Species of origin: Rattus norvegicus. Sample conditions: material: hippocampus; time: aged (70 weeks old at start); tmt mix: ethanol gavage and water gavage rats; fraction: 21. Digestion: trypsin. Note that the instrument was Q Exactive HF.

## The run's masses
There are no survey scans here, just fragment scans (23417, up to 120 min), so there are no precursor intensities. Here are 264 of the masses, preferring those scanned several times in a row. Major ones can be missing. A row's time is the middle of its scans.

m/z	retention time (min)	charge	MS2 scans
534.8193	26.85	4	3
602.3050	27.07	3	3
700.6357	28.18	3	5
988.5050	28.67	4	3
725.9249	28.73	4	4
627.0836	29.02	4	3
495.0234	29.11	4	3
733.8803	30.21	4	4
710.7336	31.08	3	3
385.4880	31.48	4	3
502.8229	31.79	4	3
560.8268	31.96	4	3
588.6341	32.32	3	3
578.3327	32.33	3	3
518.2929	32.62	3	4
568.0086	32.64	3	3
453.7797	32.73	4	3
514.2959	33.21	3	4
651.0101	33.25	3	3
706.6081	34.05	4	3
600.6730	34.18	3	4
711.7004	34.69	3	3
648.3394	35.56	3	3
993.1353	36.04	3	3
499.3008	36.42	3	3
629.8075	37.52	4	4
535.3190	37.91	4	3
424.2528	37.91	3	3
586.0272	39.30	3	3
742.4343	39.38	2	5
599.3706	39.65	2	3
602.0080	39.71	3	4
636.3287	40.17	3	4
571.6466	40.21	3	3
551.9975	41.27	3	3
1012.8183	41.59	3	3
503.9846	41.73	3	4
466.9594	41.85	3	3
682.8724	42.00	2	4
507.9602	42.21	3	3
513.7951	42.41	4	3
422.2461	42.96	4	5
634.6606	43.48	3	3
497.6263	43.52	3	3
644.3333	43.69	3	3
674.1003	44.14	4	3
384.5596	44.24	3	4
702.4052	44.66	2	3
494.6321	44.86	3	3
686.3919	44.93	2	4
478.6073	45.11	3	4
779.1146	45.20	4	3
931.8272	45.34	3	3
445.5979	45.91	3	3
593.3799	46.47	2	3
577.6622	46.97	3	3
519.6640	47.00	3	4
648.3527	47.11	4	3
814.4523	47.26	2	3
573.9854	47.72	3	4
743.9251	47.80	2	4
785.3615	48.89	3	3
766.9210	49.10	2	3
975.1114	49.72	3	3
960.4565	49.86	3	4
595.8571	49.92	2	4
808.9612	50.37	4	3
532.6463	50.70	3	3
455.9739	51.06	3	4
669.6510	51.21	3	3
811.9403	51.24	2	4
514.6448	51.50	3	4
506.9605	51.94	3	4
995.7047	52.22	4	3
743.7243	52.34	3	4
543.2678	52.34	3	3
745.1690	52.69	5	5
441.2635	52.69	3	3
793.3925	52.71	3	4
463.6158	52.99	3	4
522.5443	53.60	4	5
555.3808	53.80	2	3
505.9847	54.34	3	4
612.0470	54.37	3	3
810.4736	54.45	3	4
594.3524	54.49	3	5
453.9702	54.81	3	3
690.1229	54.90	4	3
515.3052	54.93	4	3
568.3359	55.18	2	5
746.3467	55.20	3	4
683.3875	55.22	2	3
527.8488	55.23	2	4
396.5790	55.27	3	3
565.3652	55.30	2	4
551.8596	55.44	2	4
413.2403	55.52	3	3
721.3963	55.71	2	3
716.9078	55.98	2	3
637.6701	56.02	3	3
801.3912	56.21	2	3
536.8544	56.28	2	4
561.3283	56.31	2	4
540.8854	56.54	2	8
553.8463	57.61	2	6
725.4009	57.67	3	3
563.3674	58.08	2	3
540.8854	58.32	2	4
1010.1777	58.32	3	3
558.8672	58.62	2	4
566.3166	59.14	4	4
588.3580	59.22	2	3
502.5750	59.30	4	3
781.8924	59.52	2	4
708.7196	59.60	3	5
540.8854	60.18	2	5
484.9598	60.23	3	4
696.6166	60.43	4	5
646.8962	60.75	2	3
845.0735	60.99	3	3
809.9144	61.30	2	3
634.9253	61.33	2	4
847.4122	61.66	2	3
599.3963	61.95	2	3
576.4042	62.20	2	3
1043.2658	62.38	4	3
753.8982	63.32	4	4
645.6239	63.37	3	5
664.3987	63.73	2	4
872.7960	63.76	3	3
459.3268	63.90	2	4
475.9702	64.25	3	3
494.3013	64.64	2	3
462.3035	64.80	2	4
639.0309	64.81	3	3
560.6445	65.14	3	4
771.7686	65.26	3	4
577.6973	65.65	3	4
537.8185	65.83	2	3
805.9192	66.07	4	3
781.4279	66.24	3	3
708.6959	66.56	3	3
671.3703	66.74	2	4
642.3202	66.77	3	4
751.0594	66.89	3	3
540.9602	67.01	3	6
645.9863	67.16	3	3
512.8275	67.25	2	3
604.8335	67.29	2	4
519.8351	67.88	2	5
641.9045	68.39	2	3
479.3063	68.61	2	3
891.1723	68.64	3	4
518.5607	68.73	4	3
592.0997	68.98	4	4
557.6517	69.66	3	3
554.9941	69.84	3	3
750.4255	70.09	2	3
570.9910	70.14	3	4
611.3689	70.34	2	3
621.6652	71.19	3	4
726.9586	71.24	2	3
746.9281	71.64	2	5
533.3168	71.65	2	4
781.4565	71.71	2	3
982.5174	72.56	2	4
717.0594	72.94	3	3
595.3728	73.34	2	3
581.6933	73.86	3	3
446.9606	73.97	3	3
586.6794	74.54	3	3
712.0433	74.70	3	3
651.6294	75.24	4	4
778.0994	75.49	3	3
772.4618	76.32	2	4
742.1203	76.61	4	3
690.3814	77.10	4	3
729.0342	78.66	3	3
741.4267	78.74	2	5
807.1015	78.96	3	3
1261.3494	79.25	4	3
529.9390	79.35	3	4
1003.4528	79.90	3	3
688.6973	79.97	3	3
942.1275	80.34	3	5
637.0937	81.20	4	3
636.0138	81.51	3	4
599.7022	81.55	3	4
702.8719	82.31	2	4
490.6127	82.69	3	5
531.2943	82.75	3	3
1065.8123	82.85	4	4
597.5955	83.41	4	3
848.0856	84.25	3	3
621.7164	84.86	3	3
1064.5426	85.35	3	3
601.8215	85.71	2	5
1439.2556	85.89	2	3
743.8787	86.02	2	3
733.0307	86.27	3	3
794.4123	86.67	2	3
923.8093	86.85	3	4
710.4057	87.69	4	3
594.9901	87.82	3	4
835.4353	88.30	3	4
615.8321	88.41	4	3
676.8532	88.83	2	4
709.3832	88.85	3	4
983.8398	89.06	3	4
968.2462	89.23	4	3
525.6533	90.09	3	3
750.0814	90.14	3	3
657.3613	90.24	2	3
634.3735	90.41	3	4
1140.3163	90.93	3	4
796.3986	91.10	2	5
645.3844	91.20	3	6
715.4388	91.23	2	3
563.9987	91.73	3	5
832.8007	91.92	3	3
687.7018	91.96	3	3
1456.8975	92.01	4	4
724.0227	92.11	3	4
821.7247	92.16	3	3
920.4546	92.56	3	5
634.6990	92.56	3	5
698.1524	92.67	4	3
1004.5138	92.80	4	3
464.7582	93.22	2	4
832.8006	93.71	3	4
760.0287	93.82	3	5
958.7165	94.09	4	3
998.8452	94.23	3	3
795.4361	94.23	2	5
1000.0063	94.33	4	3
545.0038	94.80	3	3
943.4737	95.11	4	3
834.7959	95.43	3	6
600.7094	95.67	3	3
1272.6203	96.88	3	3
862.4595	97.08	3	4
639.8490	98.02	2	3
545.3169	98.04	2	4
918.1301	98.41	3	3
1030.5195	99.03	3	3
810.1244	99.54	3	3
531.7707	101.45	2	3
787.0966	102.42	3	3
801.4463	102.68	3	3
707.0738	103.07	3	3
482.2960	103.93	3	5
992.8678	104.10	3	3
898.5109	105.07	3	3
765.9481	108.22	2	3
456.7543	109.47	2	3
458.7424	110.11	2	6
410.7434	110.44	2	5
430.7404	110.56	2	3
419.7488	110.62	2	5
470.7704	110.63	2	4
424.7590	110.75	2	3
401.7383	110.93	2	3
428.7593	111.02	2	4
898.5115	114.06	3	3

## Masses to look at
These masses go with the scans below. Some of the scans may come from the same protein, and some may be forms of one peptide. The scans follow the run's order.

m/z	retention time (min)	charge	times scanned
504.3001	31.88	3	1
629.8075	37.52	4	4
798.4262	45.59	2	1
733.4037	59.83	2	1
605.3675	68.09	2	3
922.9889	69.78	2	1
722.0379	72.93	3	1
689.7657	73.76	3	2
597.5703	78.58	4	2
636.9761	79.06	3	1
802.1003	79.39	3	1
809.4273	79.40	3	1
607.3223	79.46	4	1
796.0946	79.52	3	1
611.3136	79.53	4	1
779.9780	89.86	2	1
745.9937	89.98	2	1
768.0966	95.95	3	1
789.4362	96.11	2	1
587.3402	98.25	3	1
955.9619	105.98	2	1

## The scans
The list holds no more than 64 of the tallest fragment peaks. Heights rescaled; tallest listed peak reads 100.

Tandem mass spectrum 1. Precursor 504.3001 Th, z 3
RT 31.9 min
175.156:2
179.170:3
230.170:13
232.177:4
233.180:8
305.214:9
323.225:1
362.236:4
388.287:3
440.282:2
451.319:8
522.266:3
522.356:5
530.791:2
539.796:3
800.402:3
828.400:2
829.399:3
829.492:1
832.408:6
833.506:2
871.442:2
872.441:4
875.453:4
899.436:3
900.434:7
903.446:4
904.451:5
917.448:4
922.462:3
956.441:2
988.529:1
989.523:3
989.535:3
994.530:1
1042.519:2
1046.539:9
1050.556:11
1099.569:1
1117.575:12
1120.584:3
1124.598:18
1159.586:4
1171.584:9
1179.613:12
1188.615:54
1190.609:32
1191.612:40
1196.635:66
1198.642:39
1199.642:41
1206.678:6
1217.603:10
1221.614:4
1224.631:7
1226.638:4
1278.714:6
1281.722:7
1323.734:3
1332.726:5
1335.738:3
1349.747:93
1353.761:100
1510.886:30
Assigned peaks: nothing assigned
Shortlist: no reliable match

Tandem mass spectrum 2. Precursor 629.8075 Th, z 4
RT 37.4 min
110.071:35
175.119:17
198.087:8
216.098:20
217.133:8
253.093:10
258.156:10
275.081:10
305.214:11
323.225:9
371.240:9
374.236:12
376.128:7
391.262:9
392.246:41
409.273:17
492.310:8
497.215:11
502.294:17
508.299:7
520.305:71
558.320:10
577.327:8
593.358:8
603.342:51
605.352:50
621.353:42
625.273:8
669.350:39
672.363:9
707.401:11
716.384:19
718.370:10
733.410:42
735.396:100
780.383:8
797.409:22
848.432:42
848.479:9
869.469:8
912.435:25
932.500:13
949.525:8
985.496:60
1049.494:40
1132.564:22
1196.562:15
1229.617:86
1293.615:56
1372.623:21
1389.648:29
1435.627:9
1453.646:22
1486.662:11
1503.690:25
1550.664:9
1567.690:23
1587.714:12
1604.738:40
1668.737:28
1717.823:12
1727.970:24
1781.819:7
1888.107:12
Assigned peaks: 110.071 (imm H) | 175.119 (y1) | 198.087 (TN-H2O internal) | 216.098 (TN internal) | 253.093 (HD internal) | 258.156 (y2-CH4SO) | 275.081 (NC(+57.02) internal) | 305.214 (intact tag) | 371.240 (y3-CH4SO) | 376.128 (TNC(+57.02) internal) | 392.246 (b1) | 492.310 (a2) | 497.215 (PFHD internal) | 502.294 (b2-H2O) | 508.299 (y4-CH4SO) | 520.305 (b2) | 593.358 (a3) | 603.342 (b3-H2O) | 605.352 (y5-CH4SO) | 621.353 (b3) | 625.273 (PFHDQ internal) | 669.350 (y5) | 707.401 (a4) | 718.370 (b4-NH3) | 733.410 (y6-CH4SO) | 735.396 (b4) | 780.383 (y6-NH3) | 797.409 (y6) | 848.432 (y7-CH4SO) | 848.479 (b5) | 912.435 (y7) | 932.500 (b6-NH3) | 949.525 (b6) | 985.496 (y8-CH4SO) | 1049.494 (y8) | 1132.564 (y9-CH4SO) | 1196.562 (y9) | 1229.617 (y10-CH4SO) | 1293.615 (y10) | 1389.648 (y11-CH4SO) | 1435.627 (y11-H2O) | 1453.646 (y11) | 1503.690 (y12-CH4SO) | 1550.664 (y12-NH3) | 1567.690 (y12) | 1604.738 (y13-CH4SO) | 1668.737 (y13) | 1717.823 (y14-CH4SO) | 1781.819 (y14)
Shortlist:
1. (+304.21)-SQTNLTNC(+57.02)PFHDQPHLM(+15.99)R - 0.99

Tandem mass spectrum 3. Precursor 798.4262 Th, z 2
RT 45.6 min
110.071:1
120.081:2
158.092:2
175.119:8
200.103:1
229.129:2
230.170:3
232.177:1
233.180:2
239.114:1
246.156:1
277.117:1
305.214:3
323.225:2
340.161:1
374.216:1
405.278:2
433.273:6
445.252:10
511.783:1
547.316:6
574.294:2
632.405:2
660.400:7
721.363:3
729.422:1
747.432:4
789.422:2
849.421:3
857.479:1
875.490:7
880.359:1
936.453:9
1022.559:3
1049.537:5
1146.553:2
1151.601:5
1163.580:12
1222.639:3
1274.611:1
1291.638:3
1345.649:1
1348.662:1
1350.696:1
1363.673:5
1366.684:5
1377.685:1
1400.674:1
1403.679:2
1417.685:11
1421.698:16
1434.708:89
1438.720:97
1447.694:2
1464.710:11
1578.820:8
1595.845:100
Assigned peaks: 120.081 (imm F) | 158.092 (y1-NH3) | 175.119 (y1) | 229.129 (y2-NH3) | 246.156 (y2) | 305.214 (intact tag) | 374.216 (y3) | 405.278 (a1) | 433.273 (b1) | 445.252 (y4) | 547.316 (b2) | 574.294 (y5) | 632.405 (a3) | 660.400 (b3) | 721.363 (y6) | 729.422 (b4-H2O) | 747.432 (b4) | 789.422 (parent-H2O^2+) | 849.421 (y7) | 857.479 (b5-H2O) | 875.490 (b5) | 936.453 (y8) | 1022.559 (b6) | 1049.537 (y9) | 1146.553 (y10-NH3) | 1151.601 (b7) | 1163.580 (y10) | 1222.639 (b8) | 1350.696 (b9) | 1595.845 (parent)
Shortlist:
1. (+304.21)-QNLSQFEAQAR - 0.99

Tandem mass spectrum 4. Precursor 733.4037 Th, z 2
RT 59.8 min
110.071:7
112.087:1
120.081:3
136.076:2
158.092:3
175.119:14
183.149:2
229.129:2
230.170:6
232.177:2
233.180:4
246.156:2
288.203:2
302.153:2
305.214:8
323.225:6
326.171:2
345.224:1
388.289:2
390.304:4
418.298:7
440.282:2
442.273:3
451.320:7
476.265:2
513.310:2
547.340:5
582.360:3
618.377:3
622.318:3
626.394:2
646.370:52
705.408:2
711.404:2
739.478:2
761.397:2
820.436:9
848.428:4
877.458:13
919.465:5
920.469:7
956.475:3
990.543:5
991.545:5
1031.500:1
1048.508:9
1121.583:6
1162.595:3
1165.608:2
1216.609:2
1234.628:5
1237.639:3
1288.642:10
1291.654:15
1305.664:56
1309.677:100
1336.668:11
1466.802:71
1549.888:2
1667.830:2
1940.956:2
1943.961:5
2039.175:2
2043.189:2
Assigned peaks: 112.087 (imm R-NH3) | 158.092 (y1-NH3) | 175.119 (y1) | 229.129 (y2-NH3) | 246.156 (y2) | 302.153 (GIM internal) | 305.214 (intact tag) | 345.224 (y3) | 390.304 (a1) | 418.298 (b1) | 476.265 (y4) | 547.340 (b2) | 618.377 (b3) | 646.370 (y6) | 705.408 (b4) | 761.397 (y7) | 820.436 (b5) | 848.428 (y8) | 877.458 (b6) | 919.465 (y9) | 990.543 (b7) | 991.545 (b7 isotope) | 1048.508 (y10) | 1121.583 (b8)
Shortlist:
1. (+304.21)-LEASDGIMVAR - 0.99

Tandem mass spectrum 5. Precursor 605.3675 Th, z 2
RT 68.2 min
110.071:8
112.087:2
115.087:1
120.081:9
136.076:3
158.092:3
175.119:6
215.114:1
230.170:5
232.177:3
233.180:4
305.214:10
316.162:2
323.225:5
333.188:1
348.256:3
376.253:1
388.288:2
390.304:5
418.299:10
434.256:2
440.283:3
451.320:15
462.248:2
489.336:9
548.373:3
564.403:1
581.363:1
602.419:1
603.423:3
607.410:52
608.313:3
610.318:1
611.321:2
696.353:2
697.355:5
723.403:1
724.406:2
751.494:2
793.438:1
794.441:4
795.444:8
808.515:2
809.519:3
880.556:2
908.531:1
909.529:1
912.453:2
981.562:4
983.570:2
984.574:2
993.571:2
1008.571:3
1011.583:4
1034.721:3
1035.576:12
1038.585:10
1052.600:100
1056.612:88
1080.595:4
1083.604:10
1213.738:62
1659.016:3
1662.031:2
Assigned peaks: 112.087 (imm R-NH3) | 120.081 (imm F) | 158.092 (y1-NH3) | 175.119 (y1) | 215.114 (y2-NH3) | 305.214 (intact tag) | 316.162 (y3-NH3) | 333.188 (y3) | 390.304 (a1) | 418.299 (b1) | 489.336 (b2) | 602.419 (b3) | 608.313 (y6)
Shortlist:
1. (+304.21)-IAIFGATGR - 0.90

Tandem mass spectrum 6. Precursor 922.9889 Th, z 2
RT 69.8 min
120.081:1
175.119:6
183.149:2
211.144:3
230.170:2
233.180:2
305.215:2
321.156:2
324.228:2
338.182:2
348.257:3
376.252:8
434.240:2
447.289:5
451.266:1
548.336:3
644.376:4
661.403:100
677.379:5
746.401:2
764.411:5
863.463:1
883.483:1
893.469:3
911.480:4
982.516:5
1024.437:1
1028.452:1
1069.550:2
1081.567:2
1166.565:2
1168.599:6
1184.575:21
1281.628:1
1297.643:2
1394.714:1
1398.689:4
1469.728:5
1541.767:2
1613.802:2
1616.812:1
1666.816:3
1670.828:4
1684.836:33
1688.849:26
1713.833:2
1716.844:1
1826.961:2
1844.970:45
Assigned peaks: 120.081 (imm F) | 175.119 (y1) | 183.149 (PI-CO internal) | 211.144 (PI internal) | 305.215 (intact tag) | 321.156 (y2-NH3) | 324.228 (PIL internal) | 338.182 (y2) | 348.257 (a1) | 376.252 (b1) | 434.240 (y3-NH3) | 447.289 (b2) | 451.266 (y3) | 548.336 (b3) | 644.376 (y5-NH3) | 661.403 (y5) | 677.379 (b4) | 746.401 (b5-H2O) | 764.411 (b5) | 863.463 (y7) | 883.483 (a6) | 893.469 (b6-H2O) | 911.480 (b6) | 982.516 (b7) | 1069.550 (b8) | 1081.567 (y9) | 1166.565 (b9-H2O) | 1168.599 (y10) | 1184.575 (b9) | 1281.628 (b10) | 1297.643 (y11) | 1394.714 (b11) | 1398.689 (y12) | 1469.728 (y13) | 1844.970 (parent)
Shortlist:
1. (+304.21)-AATESFASDPILYR - 0.99

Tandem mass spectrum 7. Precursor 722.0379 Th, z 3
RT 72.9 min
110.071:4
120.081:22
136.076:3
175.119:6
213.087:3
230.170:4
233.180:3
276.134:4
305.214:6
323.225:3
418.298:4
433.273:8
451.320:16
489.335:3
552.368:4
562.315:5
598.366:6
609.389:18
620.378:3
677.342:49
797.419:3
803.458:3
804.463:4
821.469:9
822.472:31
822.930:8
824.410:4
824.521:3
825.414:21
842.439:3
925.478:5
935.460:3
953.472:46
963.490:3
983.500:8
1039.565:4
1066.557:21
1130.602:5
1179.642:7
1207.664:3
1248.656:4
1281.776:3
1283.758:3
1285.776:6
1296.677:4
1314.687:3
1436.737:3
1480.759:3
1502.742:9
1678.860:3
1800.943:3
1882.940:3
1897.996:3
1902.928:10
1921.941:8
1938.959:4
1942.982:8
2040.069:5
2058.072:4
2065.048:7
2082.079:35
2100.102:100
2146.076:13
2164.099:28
Assigned peaks: 120.081 (imm F) | 175.119 (y1) | 305.214 (intact tag) | 598.366 (y6-CH4SO) | 935.460 (y9) | 1248.656 (y12-CH4SO) | 1502.742 (b10) | 2164.099 (parent)
Shortlist:
1. (+304.21)-RFDEILEASDGIM(+15.99)VAR with a sodium ion in place of a proton (+21.982 Da); the site is not settled - 0.15
2. (+304.21)-MALRPSEGDGSAGRWNR - 0.10
3. none of these - 0.75
The fragments do not clearly separate these candidates.

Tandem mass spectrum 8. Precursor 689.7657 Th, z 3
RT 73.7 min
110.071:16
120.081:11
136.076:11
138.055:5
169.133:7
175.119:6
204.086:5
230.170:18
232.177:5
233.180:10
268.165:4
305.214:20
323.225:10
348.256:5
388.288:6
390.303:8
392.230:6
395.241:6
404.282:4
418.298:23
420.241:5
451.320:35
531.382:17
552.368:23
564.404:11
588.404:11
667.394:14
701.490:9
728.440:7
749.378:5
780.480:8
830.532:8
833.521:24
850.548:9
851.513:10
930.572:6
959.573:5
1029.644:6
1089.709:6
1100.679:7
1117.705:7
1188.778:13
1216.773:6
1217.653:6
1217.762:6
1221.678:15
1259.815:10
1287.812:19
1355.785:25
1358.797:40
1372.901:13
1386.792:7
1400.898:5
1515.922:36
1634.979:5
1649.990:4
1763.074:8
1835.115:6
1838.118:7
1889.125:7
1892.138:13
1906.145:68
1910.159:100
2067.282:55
Assigned peaks: 136.076 (imm Y) | 268.165 (PVA internal) | 305.214 (intact tag) | 390.303 (a1) | 418.298 (b1) | 451.320 (y1) | 531.382 (b2) | 552.368 (y2) | 667.394 (y3) | 780.480 (y4) | 833.521 (b4-NH3) | 850.548 (b4) | 851.513 (y5) | 930.572 (b5-NH3) | 1029.644 (b6-NH3) | 1089.709 (a7) | 1100.679 (b7-NH3) | 1117.705 (b7) | 1188.778 (a8) | 1216.773 (b8) | 1259.815 (a9) | 1287.812 (b9) | 1372.901 (a10) | 1400.898 (b10) | 1515.922 (b11) | 1649.990 (y12) | 2067.282 (parent)
Shortlist:
1. (+304.21)-ILYRPVAVALDTK(+304.21) - 0.99

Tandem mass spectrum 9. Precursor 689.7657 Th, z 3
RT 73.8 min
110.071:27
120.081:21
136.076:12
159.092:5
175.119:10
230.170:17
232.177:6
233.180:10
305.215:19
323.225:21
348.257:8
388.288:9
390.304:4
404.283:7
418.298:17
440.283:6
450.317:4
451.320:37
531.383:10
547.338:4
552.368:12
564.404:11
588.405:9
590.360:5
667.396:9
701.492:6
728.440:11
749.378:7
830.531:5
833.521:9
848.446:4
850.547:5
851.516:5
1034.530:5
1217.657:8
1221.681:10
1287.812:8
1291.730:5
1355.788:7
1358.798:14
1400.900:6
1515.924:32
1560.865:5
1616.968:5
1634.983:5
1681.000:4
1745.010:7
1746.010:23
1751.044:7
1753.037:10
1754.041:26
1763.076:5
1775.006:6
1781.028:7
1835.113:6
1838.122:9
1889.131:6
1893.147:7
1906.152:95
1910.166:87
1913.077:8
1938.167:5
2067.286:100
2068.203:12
Same precursor as scan 8 and at about the same time. The peaks in common include scan 8's b4, b9, b10, b11, y1, y2, y3 and y5.
Assigned peaks: 136.076 (imm Y) | 305.215 (intact tag) | 390.304 (a1) | 418.298 (b1) | 451.320 (y1) | 531.383 (b2) | 552.368 (y2) | 667.396 (y3) | 833.521 (b4-NH3) | 850.547 (b4) | 851.516 (y5) | 1287.812 (b9) | 1400.900 (b10) | 1515.924 (b11) | 1616.968 (b12) | 2067.286 (parent)
Shortlist:
1. (+304.21)-ILYRPVAVALDTK(+304.21) - 0.99

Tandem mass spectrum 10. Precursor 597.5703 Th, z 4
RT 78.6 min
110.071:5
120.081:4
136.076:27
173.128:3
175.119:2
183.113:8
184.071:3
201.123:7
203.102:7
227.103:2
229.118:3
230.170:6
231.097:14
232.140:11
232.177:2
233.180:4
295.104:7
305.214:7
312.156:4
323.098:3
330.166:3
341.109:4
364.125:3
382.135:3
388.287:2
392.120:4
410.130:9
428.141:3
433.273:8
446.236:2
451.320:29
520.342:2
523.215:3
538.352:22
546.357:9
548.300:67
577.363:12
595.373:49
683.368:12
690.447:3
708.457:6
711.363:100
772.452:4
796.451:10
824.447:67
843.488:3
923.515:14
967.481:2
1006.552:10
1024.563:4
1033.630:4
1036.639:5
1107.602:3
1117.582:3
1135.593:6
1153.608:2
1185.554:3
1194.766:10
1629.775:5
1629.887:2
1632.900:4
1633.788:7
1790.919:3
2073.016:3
Assigned peaks: 136.076 (imm Y) | 173.128 (VT-CO internal) | 183.113 (VT-H2O internal) | 201.123 (VT internal) | 203.102 (TE-CO internal) | 229.118 (EV internal) | 231.097 (TE internal) | 305.214 (intact tag) | 312.156 (VTE-H2O internal) | 330.166 (VTE internal) | 341.109 (EN(-17.03)GG internal) | 433.273 (b2) | 451.320 (y1) | 520.342 (y2-H2O) | 538.352 (y2) | 548.300 (b3) | 577.363 (y3-H2O) | 595.373 (y3) | 683.368 (a4) | 690.447 (y4-H2O) | 708.457 (y4) | 711.363 (b4) | 796.451 (a5) | 824.447 (b5) | 923.515 (b6) | 1006.552 (y8) | 1024.563 (b7) | 1117.582 (y9-H2O) | 1135.593 (y9) | 1153.608 (b8)
Shortlist:
1. (+304.21)-GADYLVTEVEN(-17.03)GGSLGSK(+304.21) - 0.65
2. none of these - 0.35

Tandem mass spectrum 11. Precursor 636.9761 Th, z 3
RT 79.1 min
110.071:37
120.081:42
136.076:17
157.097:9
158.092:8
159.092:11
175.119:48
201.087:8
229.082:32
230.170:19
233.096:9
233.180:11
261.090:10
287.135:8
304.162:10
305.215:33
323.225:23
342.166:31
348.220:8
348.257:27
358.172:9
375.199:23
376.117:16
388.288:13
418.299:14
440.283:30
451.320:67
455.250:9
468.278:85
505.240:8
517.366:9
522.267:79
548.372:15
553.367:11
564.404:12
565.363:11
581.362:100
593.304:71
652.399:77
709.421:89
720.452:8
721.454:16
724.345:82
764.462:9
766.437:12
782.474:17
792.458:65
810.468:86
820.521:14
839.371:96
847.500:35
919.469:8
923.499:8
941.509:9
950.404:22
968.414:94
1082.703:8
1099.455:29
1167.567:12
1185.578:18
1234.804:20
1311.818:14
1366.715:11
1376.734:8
Assigned peaks: 120.081 (imm F) | 136.076 (imm Y) | 158.092 (y1-NH3) | 175.119 (y1) | 201.087 (AE internal) | 233.096 (TM internal) | 261.090 (ME internal) | 287.135 (y2-NH3) | 304.162 (y2) | 305.215 (intact tag) | 358.172 (y3-NH3) | 375.199 (y3) | 376.117 (MED internal) | 440.283 (a1) | 468.278 (b1) | 505.240 (y4-NH3) | 522.267 (y4) | 553.367 (a2) | 581.362 (b2) | 593.304 (y5) | 652.399 (b3) | 709.421 (b4) | 724.345 (y6) | 782.474 (a5) | 792.458 (b5-H2O) | 810.468 (b5) | 839.371 (y7) | 923.499 (b6-H2O) | 941.509 (b6) | 950.404 (y8-H2O) | 968.414 (y8) | 1099.455 (y9) | 1167.567 (b8-H2O) | 1185.578 (b8)
Shortlist:
1. (+304.21)-YIAGTMEDMAFAER - 0.99

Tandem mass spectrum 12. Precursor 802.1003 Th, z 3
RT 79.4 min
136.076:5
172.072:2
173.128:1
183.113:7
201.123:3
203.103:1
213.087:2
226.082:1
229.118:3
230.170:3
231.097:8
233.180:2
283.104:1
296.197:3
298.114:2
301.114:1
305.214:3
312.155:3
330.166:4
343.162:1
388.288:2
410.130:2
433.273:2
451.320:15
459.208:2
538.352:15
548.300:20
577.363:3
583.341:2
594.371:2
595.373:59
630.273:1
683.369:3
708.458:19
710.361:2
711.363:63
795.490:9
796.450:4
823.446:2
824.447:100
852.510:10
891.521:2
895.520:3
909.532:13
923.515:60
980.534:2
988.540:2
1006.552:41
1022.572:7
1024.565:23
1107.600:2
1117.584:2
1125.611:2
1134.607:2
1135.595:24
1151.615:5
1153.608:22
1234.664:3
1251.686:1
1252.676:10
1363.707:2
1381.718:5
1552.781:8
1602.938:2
Assigned peaks: 136.076 (imm Y) | 172.072 (NG internal) | 173.128 (VT-CO internal) | 183.113 (VT-H2O internal) | 201.123 (VT internal) | 203.103 (TE-CO internal) | 213.087 (TE-H2O internal) | 229.118 (EV internal) | 231.097 (TE internal) | 283.104 (ENG-H2O internal) | 301.114 (ENG internal) | 305.214 (intact tag) | 312.155 (VTE-H2O internal) | 330.166 (VTE internal) | 343.162 (VEN internal) | 433.273 (b2) | 451.320 (y1) | 459.208 (TEVE internal) | 538.352 (y2) | 548.300 (b3) | 577.363 (y3-H2O) | 595.373 (y3) | 683.369 (a4) | 708.458 (y4) | 711.363 (b4) | 795.490 (y5) | 796.450 (a5) | 824.447 (b5) | 852.510 (y6) | 891.521 (y7-H2O) | 895.520 (a6) | 909.532 (y7) | 923.515 (b6) | 1006.552 (b7-H2O) | 1024.565 (b7) | 1125.611 (a8) | 1134.607 (y9-H2O) | 1135.595 (b8-H2O) | 1153.608 (b8) | 1234.664 (b9-H2O) | 1251.686 (y10) | 1252.676 (b9) | 1363.707 (b10-H2O) | 1381.718 (b10) | 1552.781 (b12)
Shortlist:
1. (+304.21)-GADYLVTEVENGGSLGSK(+304.21) - 0.99

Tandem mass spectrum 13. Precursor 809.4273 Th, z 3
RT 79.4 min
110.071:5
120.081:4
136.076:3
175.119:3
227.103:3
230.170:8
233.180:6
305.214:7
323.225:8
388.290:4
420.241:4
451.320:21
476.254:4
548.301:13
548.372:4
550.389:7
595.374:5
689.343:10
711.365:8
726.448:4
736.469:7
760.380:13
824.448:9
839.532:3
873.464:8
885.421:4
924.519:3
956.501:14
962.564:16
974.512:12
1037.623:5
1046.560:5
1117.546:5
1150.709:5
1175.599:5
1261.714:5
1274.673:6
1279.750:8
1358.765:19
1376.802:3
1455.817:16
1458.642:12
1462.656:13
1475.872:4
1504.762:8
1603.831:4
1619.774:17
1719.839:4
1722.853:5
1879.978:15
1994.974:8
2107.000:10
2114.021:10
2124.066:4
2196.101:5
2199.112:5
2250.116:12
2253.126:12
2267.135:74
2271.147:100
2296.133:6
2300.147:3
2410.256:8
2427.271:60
Assigned peaks: 136.076 (imm Y) | 305.214 (intact tag) | 451.320 (y1) | 548.301 (b3) | 595.374 (y3) | 711.365 (b4) | 824.448 (b5) | 1175.599 (b8)
Shortlist:
1. (+304.21)-GADYLVTEVENGGSLGSK(+304.21) with a sodium ion in place of a proton (+21.982 Da); the site is not settled - 0.40
2. none of these - 0.60

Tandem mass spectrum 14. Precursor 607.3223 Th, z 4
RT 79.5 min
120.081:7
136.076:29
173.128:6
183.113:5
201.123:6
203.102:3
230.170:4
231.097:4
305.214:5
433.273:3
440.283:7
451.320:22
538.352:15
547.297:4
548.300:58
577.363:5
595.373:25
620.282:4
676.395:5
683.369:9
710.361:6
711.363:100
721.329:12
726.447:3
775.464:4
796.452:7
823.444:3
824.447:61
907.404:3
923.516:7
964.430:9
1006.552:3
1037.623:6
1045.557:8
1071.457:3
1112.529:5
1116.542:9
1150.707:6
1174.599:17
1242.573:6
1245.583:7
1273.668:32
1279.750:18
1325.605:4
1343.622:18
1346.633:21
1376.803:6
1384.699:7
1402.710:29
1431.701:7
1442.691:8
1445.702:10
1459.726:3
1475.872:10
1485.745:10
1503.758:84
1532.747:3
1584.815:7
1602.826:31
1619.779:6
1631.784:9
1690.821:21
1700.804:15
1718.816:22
Relative to scan 12, this peptide measures about 21.98 Da heavier. The peaks in common include that scan's b2, b3, b4, b5, b6, y1, y2 and y3. Shifted by that mass: scan 12's y10 to 1273.668.
Assigned peaks: 136.076 (imm Y) | 173.128 (VT-CO internal) | 183.113 (VT-H2O internal) | 201.123 (VT internal) | 203.102 (TE-CO internal) | 231.097 (TE internal) | 305.214 (intact tag) | 433.273 (b2) | 451.320 (y1) | 538.352 (y2) | 548.300 (b3) | 577.363 (y3-H2O) | 595.373 (y3) | 683.369 (a4) | 711.363 (b4) | 796.452 (a5) | 824.447 (b5) | 923.516 (b6) | 1006.552 (b7-H2O) | 1174.599 (y9) | 1273.668 (y10) | 1384.699 (y11-H2O) | 1402.710 (y11) | 1485.745 (y12-H2O) | 1503.758 (y12) | 1584.815 (y13-H2O) | 1602.826 (y13) | 1631.784 (b13) | 1690.821 (a14) | 1700.804 (b14-H2O) | 1718.816 (b14)
Shortlist:
1. (+304.21)-GADYLVTEVENGGSLGSK(+304.21) + a sodium ion in place of a proton (+21.982 Da) (site open) - 0.90

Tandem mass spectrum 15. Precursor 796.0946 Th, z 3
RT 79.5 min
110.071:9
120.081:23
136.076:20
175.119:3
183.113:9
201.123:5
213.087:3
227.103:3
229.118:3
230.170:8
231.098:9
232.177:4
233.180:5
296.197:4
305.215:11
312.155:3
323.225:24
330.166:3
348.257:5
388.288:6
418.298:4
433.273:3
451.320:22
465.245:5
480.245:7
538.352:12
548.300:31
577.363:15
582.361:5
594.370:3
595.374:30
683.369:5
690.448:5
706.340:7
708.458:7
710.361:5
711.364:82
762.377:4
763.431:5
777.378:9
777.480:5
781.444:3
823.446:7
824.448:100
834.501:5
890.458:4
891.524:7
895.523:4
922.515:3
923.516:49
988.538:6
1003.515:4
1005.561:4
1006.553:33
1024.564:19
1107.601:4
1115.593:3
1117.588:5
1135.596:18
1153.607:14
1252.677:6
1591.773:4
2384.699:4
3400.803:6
Relative to scan 12, this peptide measures about 18.02 Da lighter. Shared peaks include that scan's b6, b7, b8, b9, y1, y2, y3 and y4. Shifted by that mass: scan 12's y5 to 777.480, y6 to 834.501, y7 to 891.524.
Assigned peaks: 136.076 (imm Y) | 183.113 (S(-18.01)L internal) | 201.123 (VT internal) | 213.087 (TE-H2O internal) | 229.118 (EV internal) | 231.098 (TE internal) | 305.215 (intact tag) | 312.155 (VTE-H2O internal) | 330.166 (VTE internal) | 433.273 (b2) | 451.320 (y1) | 538.352 (y2) | 548.300 (b3) | 577.363 (y3-H2O) | 595.374 (y3) | 683.369 (a4) | 690.448 (y4-H2O) | 708.458 (y4) | 711.364 (b4) | 777.480 (y5) | 824.448 (b5) | 834.501 (y6) | 891.524 (y7) | 895.523 (a6) | 923.516 (b6) | 988.538 (y8-NH3) | 1005.561 (y8) | 1006.553 (b7-H2O) | 1024.564 (b7) | 1117.588 (y9-NH3) | 1135.596 (b8-H2O) | 1153.607 (b8) | 1252.677 (b9)
Shortlist:
1. (+304.21)-GADYLVTEVENGGS(-18.01)LGSK(+304.21) - 0.90

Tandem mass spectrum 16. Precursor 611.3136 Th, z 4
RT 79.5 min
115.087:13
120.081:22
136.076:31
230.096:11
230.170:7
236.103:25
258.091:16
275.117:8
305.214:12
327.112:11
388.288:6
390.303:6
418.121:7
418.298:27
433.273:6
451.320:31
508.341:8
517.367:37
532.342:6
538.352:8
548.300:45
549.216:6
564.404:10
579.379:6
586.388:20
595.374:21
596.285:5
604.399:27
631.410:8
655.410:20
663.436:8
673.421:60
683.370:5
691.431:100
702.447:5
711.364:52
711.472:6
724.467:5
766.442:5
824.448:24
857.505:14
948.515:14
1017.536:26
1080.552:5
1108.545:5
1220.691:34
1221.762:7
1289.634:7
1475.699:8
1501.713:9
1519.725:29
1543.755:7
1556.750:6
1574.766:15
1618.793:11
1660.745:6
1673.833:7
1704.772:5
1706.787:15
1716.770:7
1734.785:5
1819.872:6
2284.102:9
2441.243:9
Relative to scan 12, the neutral mass is about 37.95 Da heavier. Shared peaks include scan 12's b2, b3, b4, b5, y1, y2 and y3.
Assigned peaks: 136.076 (imm Y) | 305.214 (intact tag) | 433.273 (b2) | 451.320 (y1) | 538.352 (y2) | 548.300 (b3) | 595.374 (y3) | 683.370 (a4) | 691.431 (y4-NH3) | 711.364 (b4) | 824.448 (b5) | 1501.713 (y12-H2O) | 1519.725 (y12) | 1618.793 (y13) | 1706.787 (a14) | 1716.770 (b14-H2O) | 1734.785 (b14)
Shortlist:
1. (+304.21)-GADYLVTEVENGGSLGSK(+304.21) + a calcium ion in place of two protons (+37.947 Da) (site open) - 0.90

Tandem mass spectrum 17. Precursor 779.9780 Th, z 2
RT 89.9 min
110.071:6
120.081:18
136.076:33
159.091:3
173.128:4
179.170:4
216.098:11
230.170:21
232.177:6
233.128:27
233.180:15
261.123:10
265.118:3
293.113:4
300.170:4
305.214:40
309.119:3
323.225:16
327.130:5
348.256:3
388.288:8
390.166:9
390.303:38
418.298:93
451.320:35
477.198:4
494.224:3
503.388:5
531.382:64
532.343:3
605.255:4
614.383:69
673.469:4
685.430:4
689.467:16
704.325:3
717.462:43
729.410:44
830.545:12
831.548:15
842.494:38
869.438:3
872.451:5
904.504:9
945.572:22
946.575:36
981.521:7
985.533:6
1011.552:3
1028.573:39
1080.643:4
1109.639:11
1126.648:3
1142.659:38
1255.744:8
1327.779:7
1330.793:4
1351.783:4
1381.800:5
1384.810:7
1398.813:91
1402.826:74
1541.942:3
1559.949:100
Assigned peaks: 136.076 (imm Y) | 159.091 (imm W) | 300.170 (LW internal) | 305.214 (intact tag) | 390.303 (a1) | 418.298 (b1) | 451.320 (y1) | 503.388 (a2) | 531.382 (b2) | 614.383 (y2) | 689.467 (a3) | 717.462 (b3) | 729.410 (y3) | 830.545 (b4) | 842.494 (y4) | 945.572 (b5) | 1011.552 (y5-NH3) | 1028.573 (y5)
Shortlist:
1. (+304.21)-ILWLDYK(+304.21) - 0.99

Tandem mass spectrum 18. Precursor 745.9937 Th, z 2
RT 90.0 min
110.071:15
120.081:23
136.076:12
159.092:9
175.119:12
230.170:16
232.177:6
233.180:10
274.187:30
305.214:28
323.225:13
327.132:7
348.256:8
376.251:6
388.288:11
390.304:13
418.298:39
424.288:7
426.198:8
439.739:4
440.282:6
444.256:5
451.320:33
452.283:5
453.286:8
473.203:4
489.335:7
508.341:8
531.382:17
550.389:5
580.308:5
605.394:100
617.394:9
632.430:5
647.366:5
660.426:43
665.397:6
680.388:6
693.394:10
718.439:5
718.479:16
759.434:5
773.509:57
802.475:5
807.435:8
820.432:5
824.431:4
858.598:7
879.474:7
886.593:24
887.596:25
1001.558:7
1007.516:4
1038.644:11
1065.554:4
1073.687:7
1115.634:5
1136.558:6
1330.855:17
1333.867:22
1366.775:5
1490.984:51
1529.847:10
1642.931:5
Assigned peaks: 305.214 (intact tag) | 390.304 (a1) | 418.298 (b1) | 451.320 (y1) | 508.341 (y2) | 531.382 (b2) | 605.394 (y3) | 632.430 (a3) | 660.426 (b3) | 718.479 (y4) | 773.509 (b4) | 858.598 (a5) | 886.593 (b5) | 887.596 (b5 isotope) | 1073.687 (y7) | 1490.984 (parent)
Shortlist:
1. (+304.21)-LLELLPGK(+304.21) - 0.99

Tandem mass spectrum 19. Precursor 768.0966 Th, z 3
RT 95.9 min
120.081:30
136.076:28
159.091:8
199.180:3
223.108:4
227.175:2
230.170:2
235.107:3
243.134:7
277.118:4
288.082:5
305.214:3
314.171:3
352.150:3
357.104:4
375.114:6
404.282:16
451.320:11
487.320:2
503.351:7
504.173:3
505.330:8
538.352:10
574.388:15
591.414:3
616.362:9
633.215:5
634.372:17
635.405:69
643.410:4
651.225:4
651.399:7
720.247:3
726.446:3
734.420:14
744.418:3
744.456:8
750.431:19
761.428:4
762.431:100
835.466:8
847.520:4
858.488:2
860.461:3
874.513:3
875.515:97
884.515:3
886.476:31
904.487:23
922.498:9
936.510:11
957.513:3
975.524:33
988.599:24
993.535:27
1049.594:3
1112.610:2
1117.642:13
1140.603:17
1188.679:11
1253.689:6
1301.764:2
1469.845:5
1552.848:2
Assigned peaks: 120.081 (imm F) | 159.091 (imm W) | 199.180 (LL-CO internal) | 227.175 (LL internal) | 305.214 (intact tag) | 404.282 (b1) | 451.320 (y1) | 503.351 (b2) | 538.352 (y2) | 574.388 (b3) | 635.405 (y3) | 734.420 (b4) | 750.431 (y4) | 835.466 (b5) | 904.487 (b6-H2O) | 922.498 (b6) | 936.510 (y5) | 975.524 (b7-H2O) | 993.535 (b7) | 1049.594 (y6) | 1112.610 (a8) | 1140.603 (b8) | 1253.689 (b9) | 1552.848 (b11)
Shortlist:
1. (+304.21)-VVAC(+57.02)TSAFLLWDPSK(+304.21) - 0.99

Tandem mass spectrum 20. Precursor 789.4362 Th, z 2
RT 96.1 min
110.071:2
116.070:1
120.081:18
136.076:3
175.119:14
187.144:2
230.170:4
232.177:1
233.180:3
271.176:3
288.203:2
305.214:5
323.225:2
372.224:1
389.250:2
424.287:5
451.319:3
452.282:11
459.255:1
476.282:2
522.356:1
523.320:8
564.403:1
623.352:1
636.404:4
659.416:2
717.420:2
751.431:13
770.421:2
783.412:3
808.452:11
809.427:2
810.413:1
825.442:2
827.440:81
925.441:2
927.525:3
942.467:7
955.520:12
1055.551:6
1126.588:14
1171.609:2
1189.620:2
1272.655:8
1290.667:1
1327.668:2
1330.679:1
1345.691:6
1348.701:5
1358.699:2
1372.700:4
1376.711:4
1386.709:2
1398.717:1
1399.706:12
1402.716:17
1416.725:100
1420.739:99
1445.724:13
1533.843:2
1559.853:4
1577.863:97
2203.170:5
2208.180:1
Assigned peaks: 120.081 (imm F) | 175.119 (y1) | 271.176 (y2-NH3) | 288.203 (y2) | 305.214 (intact tag) | 372.224 (y3-NH3) | 389.250 (y3) | 424.287 (a1) | 452.282 (b1) | 459.255 (y4-NH3) | 476.282 (y4) | 523.320 (b2) | 623.352 (y5) | 636.404 (b3) | 751.431 (b4) | 770.421 (y6) | 808.452 (b5) | 809.427 (y7-H2O) | 810.413 (y7-NH3) | 827.440 (y7) | 925.441 (y8-NH3) | 927.525 (a6) | 942.467 (y8) | 955.520 (b6) | 1055.551 (y9) | 1126.588 (y10) | 1171.609 (b8-H2O) | 1189.620 (b8) | 1272.655 (b9-H2O) | 1290.667 (b9) | 1577.863 (parent)
Shortlist:
1. (+304.21)-FALDGFFSTIR - 0.99

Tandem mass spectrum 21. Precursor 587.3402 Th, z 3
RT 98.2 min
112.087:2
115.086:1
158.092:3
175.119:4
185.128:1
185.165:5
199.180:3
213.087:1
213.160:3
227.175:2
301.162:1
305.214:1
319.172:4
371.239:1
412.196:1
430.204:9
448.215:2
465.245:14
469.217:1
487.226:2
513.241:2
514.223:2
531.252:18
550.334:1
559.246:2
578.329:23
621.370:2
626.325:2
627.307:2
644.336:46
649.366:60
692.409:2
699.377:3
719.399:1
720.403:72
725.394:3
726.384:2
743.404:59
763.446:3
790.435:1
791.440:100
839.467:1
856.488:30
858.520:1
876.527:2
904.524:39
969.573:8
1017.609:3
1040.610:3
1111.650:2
Assigned peaks: 112.087 (imm R-NH3) | 158.092 (y1-NH3) | 175.119 (y1) | 185.128 (LA internal) | 185.165 (IV-CO internal) | 199.180 (LI-CO internal) | 213.087 (T(-18.01)E internal) | 213.160 (IV internal) | 227.175 (LI internal) | 301.162 (y3-H2O) | 305.214 (intact tag) | 319.172 (y3) | 430.204 (y4-H2O) | 448.215 (y4) | 465.245 (b1) | 513.241 (y5-H2O) | 514.223 (y5-NH3) | 531.252 (y5) | 550.334 (a2) | 578.329 (b2) | 621.370 (a3) | 626.325 (y6-H2O) | 627.307 (y6-NH3) | 644.336 (y6) | 649.366 (b3) | 692.409 (a4) | 720.403 (b4) | 725.394 (y7-H2O) | 726.384 (y7-NH3) | 743.404 (y7) | 763.446 (a5) | 791.440 (b5) | 839.467 (y8-NH3) | 856.488 (y8) | 876.527 (a6) | 904.524 (b6) | 969.573 (y9) | 1017.609 (b7) | 1040.610 (y10) | 1111.650 (y11)
Shortlist:
1. (+304.21)-C(+57.02)LAAALIVLT(-18.01)ESGR - 0.50
2. (+304.21)-C(+57.02)LAAALIVLTE(-18.01)SGR - 0.30
3. (+304.21)-C(+57.02)LAAALIVLTES(-18.01)GR - 0.10
The site of the modification is ambiguous.

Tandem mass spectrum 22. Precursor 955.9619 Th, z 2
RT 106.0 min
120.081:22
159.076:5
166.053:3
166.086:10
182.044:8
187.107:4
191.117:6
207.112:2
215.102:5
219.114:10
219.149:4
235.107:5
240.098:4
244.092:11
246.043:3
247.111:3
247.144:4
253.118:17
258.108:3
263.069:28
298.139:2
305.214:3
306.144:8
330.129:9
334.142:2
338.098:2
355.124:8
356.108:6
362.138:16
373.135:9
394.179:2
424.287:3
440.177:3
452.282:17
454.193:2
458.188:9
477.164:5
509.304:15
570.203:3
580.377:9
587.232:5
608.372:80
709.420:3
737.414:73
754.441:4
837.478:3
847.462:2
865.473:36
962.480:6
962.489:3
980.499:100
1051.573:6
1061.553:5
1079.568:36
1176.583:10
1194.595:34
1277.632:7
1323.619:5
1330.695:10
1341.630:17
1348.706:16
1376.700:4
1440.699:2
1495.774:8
Assigned peaks: 120.081 (imm F) | 159.076 (AS internal) | 166.086 (y1) | 187.107 (DV-CO internal) | 191.117 (FA-CO internal) | 215.102 (DV internal) | 219.114 (FA internal) | 219.149 (VF-CO internal) | 235.107 (y2-H2O) | 240.098 (EQ-H2O internal) | 244.092 (QD internal) | 247.111 (M(+15.99)V internal) | 247.144 (VF internal) | 253.118 (y2) | 258.108 (EQ internal) | 263.069 (DM(+15.99) internal) | 305.214 (intact tag) | 306.144 (y3-H2O) | 330.129 (DVD internal) | 355.124 (EQD-H2O internal) | 362.138 (VDM(+15.99) internal) | 373.135 (EQD internal) | 394.179 (M(+15.99)VF internal) | 424.287 (a1) | 452.282 (b1) | 458.188 (QDVD internal) | 477.164 (DVDM(+15.99) internal) | 509.304 (b2) | 580.377 (a3) | 608.372 (b3) | 709.420 (a4) | 737.414 (b4) | 837.478 (a5) | 847.462 (b5-H2O) | 865.473 (b5) | 962.489 (b6-H2O) | 980.499 (b6) | 1051.573 (a7) | 1061.553 (b7-H2O) | 1079.568 (b7) | 1176.583 (b8-H2O) | 1194.595 (b8) | 1277.632 (b9-CH4SO) | 1323.619 (b9-H2O) | 1341.630 (b9) | 1376.700 (b10-CH4SO) | 1440.699 (b10)
Shortlist:
1. (+304.21)-FGVEQDVDM(+15.99)VFASF - 0.99

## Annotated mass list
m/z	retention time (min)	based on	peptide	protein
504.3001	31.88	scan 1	unknown	-
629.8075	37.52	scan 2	(+304.21)-SQTNLTNC(+57.02)PFHDQPHLM(+15.99)R	Cst3
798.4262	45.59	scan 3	(+304.21)-QNLSQFEAQAR	Cpsf7
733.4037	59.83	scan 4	(+304.21)-LEASDGIMVAR	Pkm
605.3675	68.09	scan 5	(+304.21)-IAIFGATGR	Blvrb
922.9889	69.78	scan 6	(+304.21)-AATESFASDPILYR	Pkm
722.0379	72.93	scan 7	(+304.21)-RFDEILEASDGIM(+15.99)VAR and a sodium ion in place of a proton (+21.982 Da), position not fixed by the fragments (only a guess)	Pkm, if the peptide is right
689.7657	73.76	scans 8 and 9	(+304.21)-ILYRPVAVALDTK(+304.21)	Pkm
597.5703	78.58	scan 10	(+304.21)-GADYLVTEVEN(-17.03)GGSLGSK(+304.21) (uncertain)	Pkm, if the peptide is right
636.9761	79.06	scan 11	(+304.21)-YIAGTMEDMAFAER	Hsd11b1
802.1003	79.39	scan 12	(+304.21)-GADYLVTEVENGGSLGSK(+304.21)	Pkm
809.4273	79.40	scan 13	(+304.21)-GADYLVTEVENGGSLGSK(+304.21), carrying a sodium ion in place of a proton (+21.982 Da) at an undetermined site (only a guess)	Pkm, if the peptide is right
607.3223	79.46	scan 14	(+304.21)-GADYLVTEVENGGSLGSK(+304.21), carrying a sodium ion in place of a proton (+21.982 Da) at an undetermined site	Pkm
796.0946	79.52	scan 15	(+304.21)-GADYLVTEVENGGS(-18.01)LGSK(+304.21)	Pkm
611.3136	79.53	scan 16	(+304.21)-GADYLVTEVENGGSLGSK(+304.21) with a calcium ion in place of two protons (+37.947 Da) (unlocalised)	Pkm
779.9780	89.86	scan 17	(+304.21)-ILWLDYK(+304.21)	Pkm
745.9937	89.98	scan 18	(+304.21)-LLELLPGK(+304.21)	Cpsf7
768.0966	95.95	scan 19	(+304.21)-VVAC(+57.02)TSAFLLWDPSK(+304.21)	Blvrb
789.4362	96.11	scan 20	(+304.21)-FALDGFFSTIR	Hsd11b1
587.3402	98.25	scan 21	(+304.21)-C(+57.02)LAAALIVLT(-18.01)ESGR (site uncertain)	Pkm
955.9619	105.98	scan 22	(+304.21)-FGVEQDVDM(+15.99)VFASF	Pkm

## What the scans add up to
- Scans 3 and 18: 2 peptides of Cleavage and polyadenylation specificity factor subunit 7 (Cpsf7, Q5XI29). These scans cover residues 141-148 and 163-173 of its 462 residues.
- Scans 4, 6, 8, 9, 12, 14, 15, 16, 17, 21 and 22: 7 peptides of Pyruvate kinase PKM (Pkm, P11980). These scans cover residues 93-115, 156-162, 189-206, 231-244, 284-294 and 423-436 of its 531 residues. Scans 7, 10 and 13 may belong here too.
- Scans 5 and 19: 2 peptides of Flavin reductase (NADPH) (Blvrb, A0A8I5ZUN1). These scans cover residues 6-14 and 106-120 of its 216 residues.
- Scans 11 and 20: 2 peptides of 11-beta-hydroxysteroid dehydrogenase 1 (Hsd11b1, P16232). These scans cover residues 84-97 and 184-194 of its 288 residues.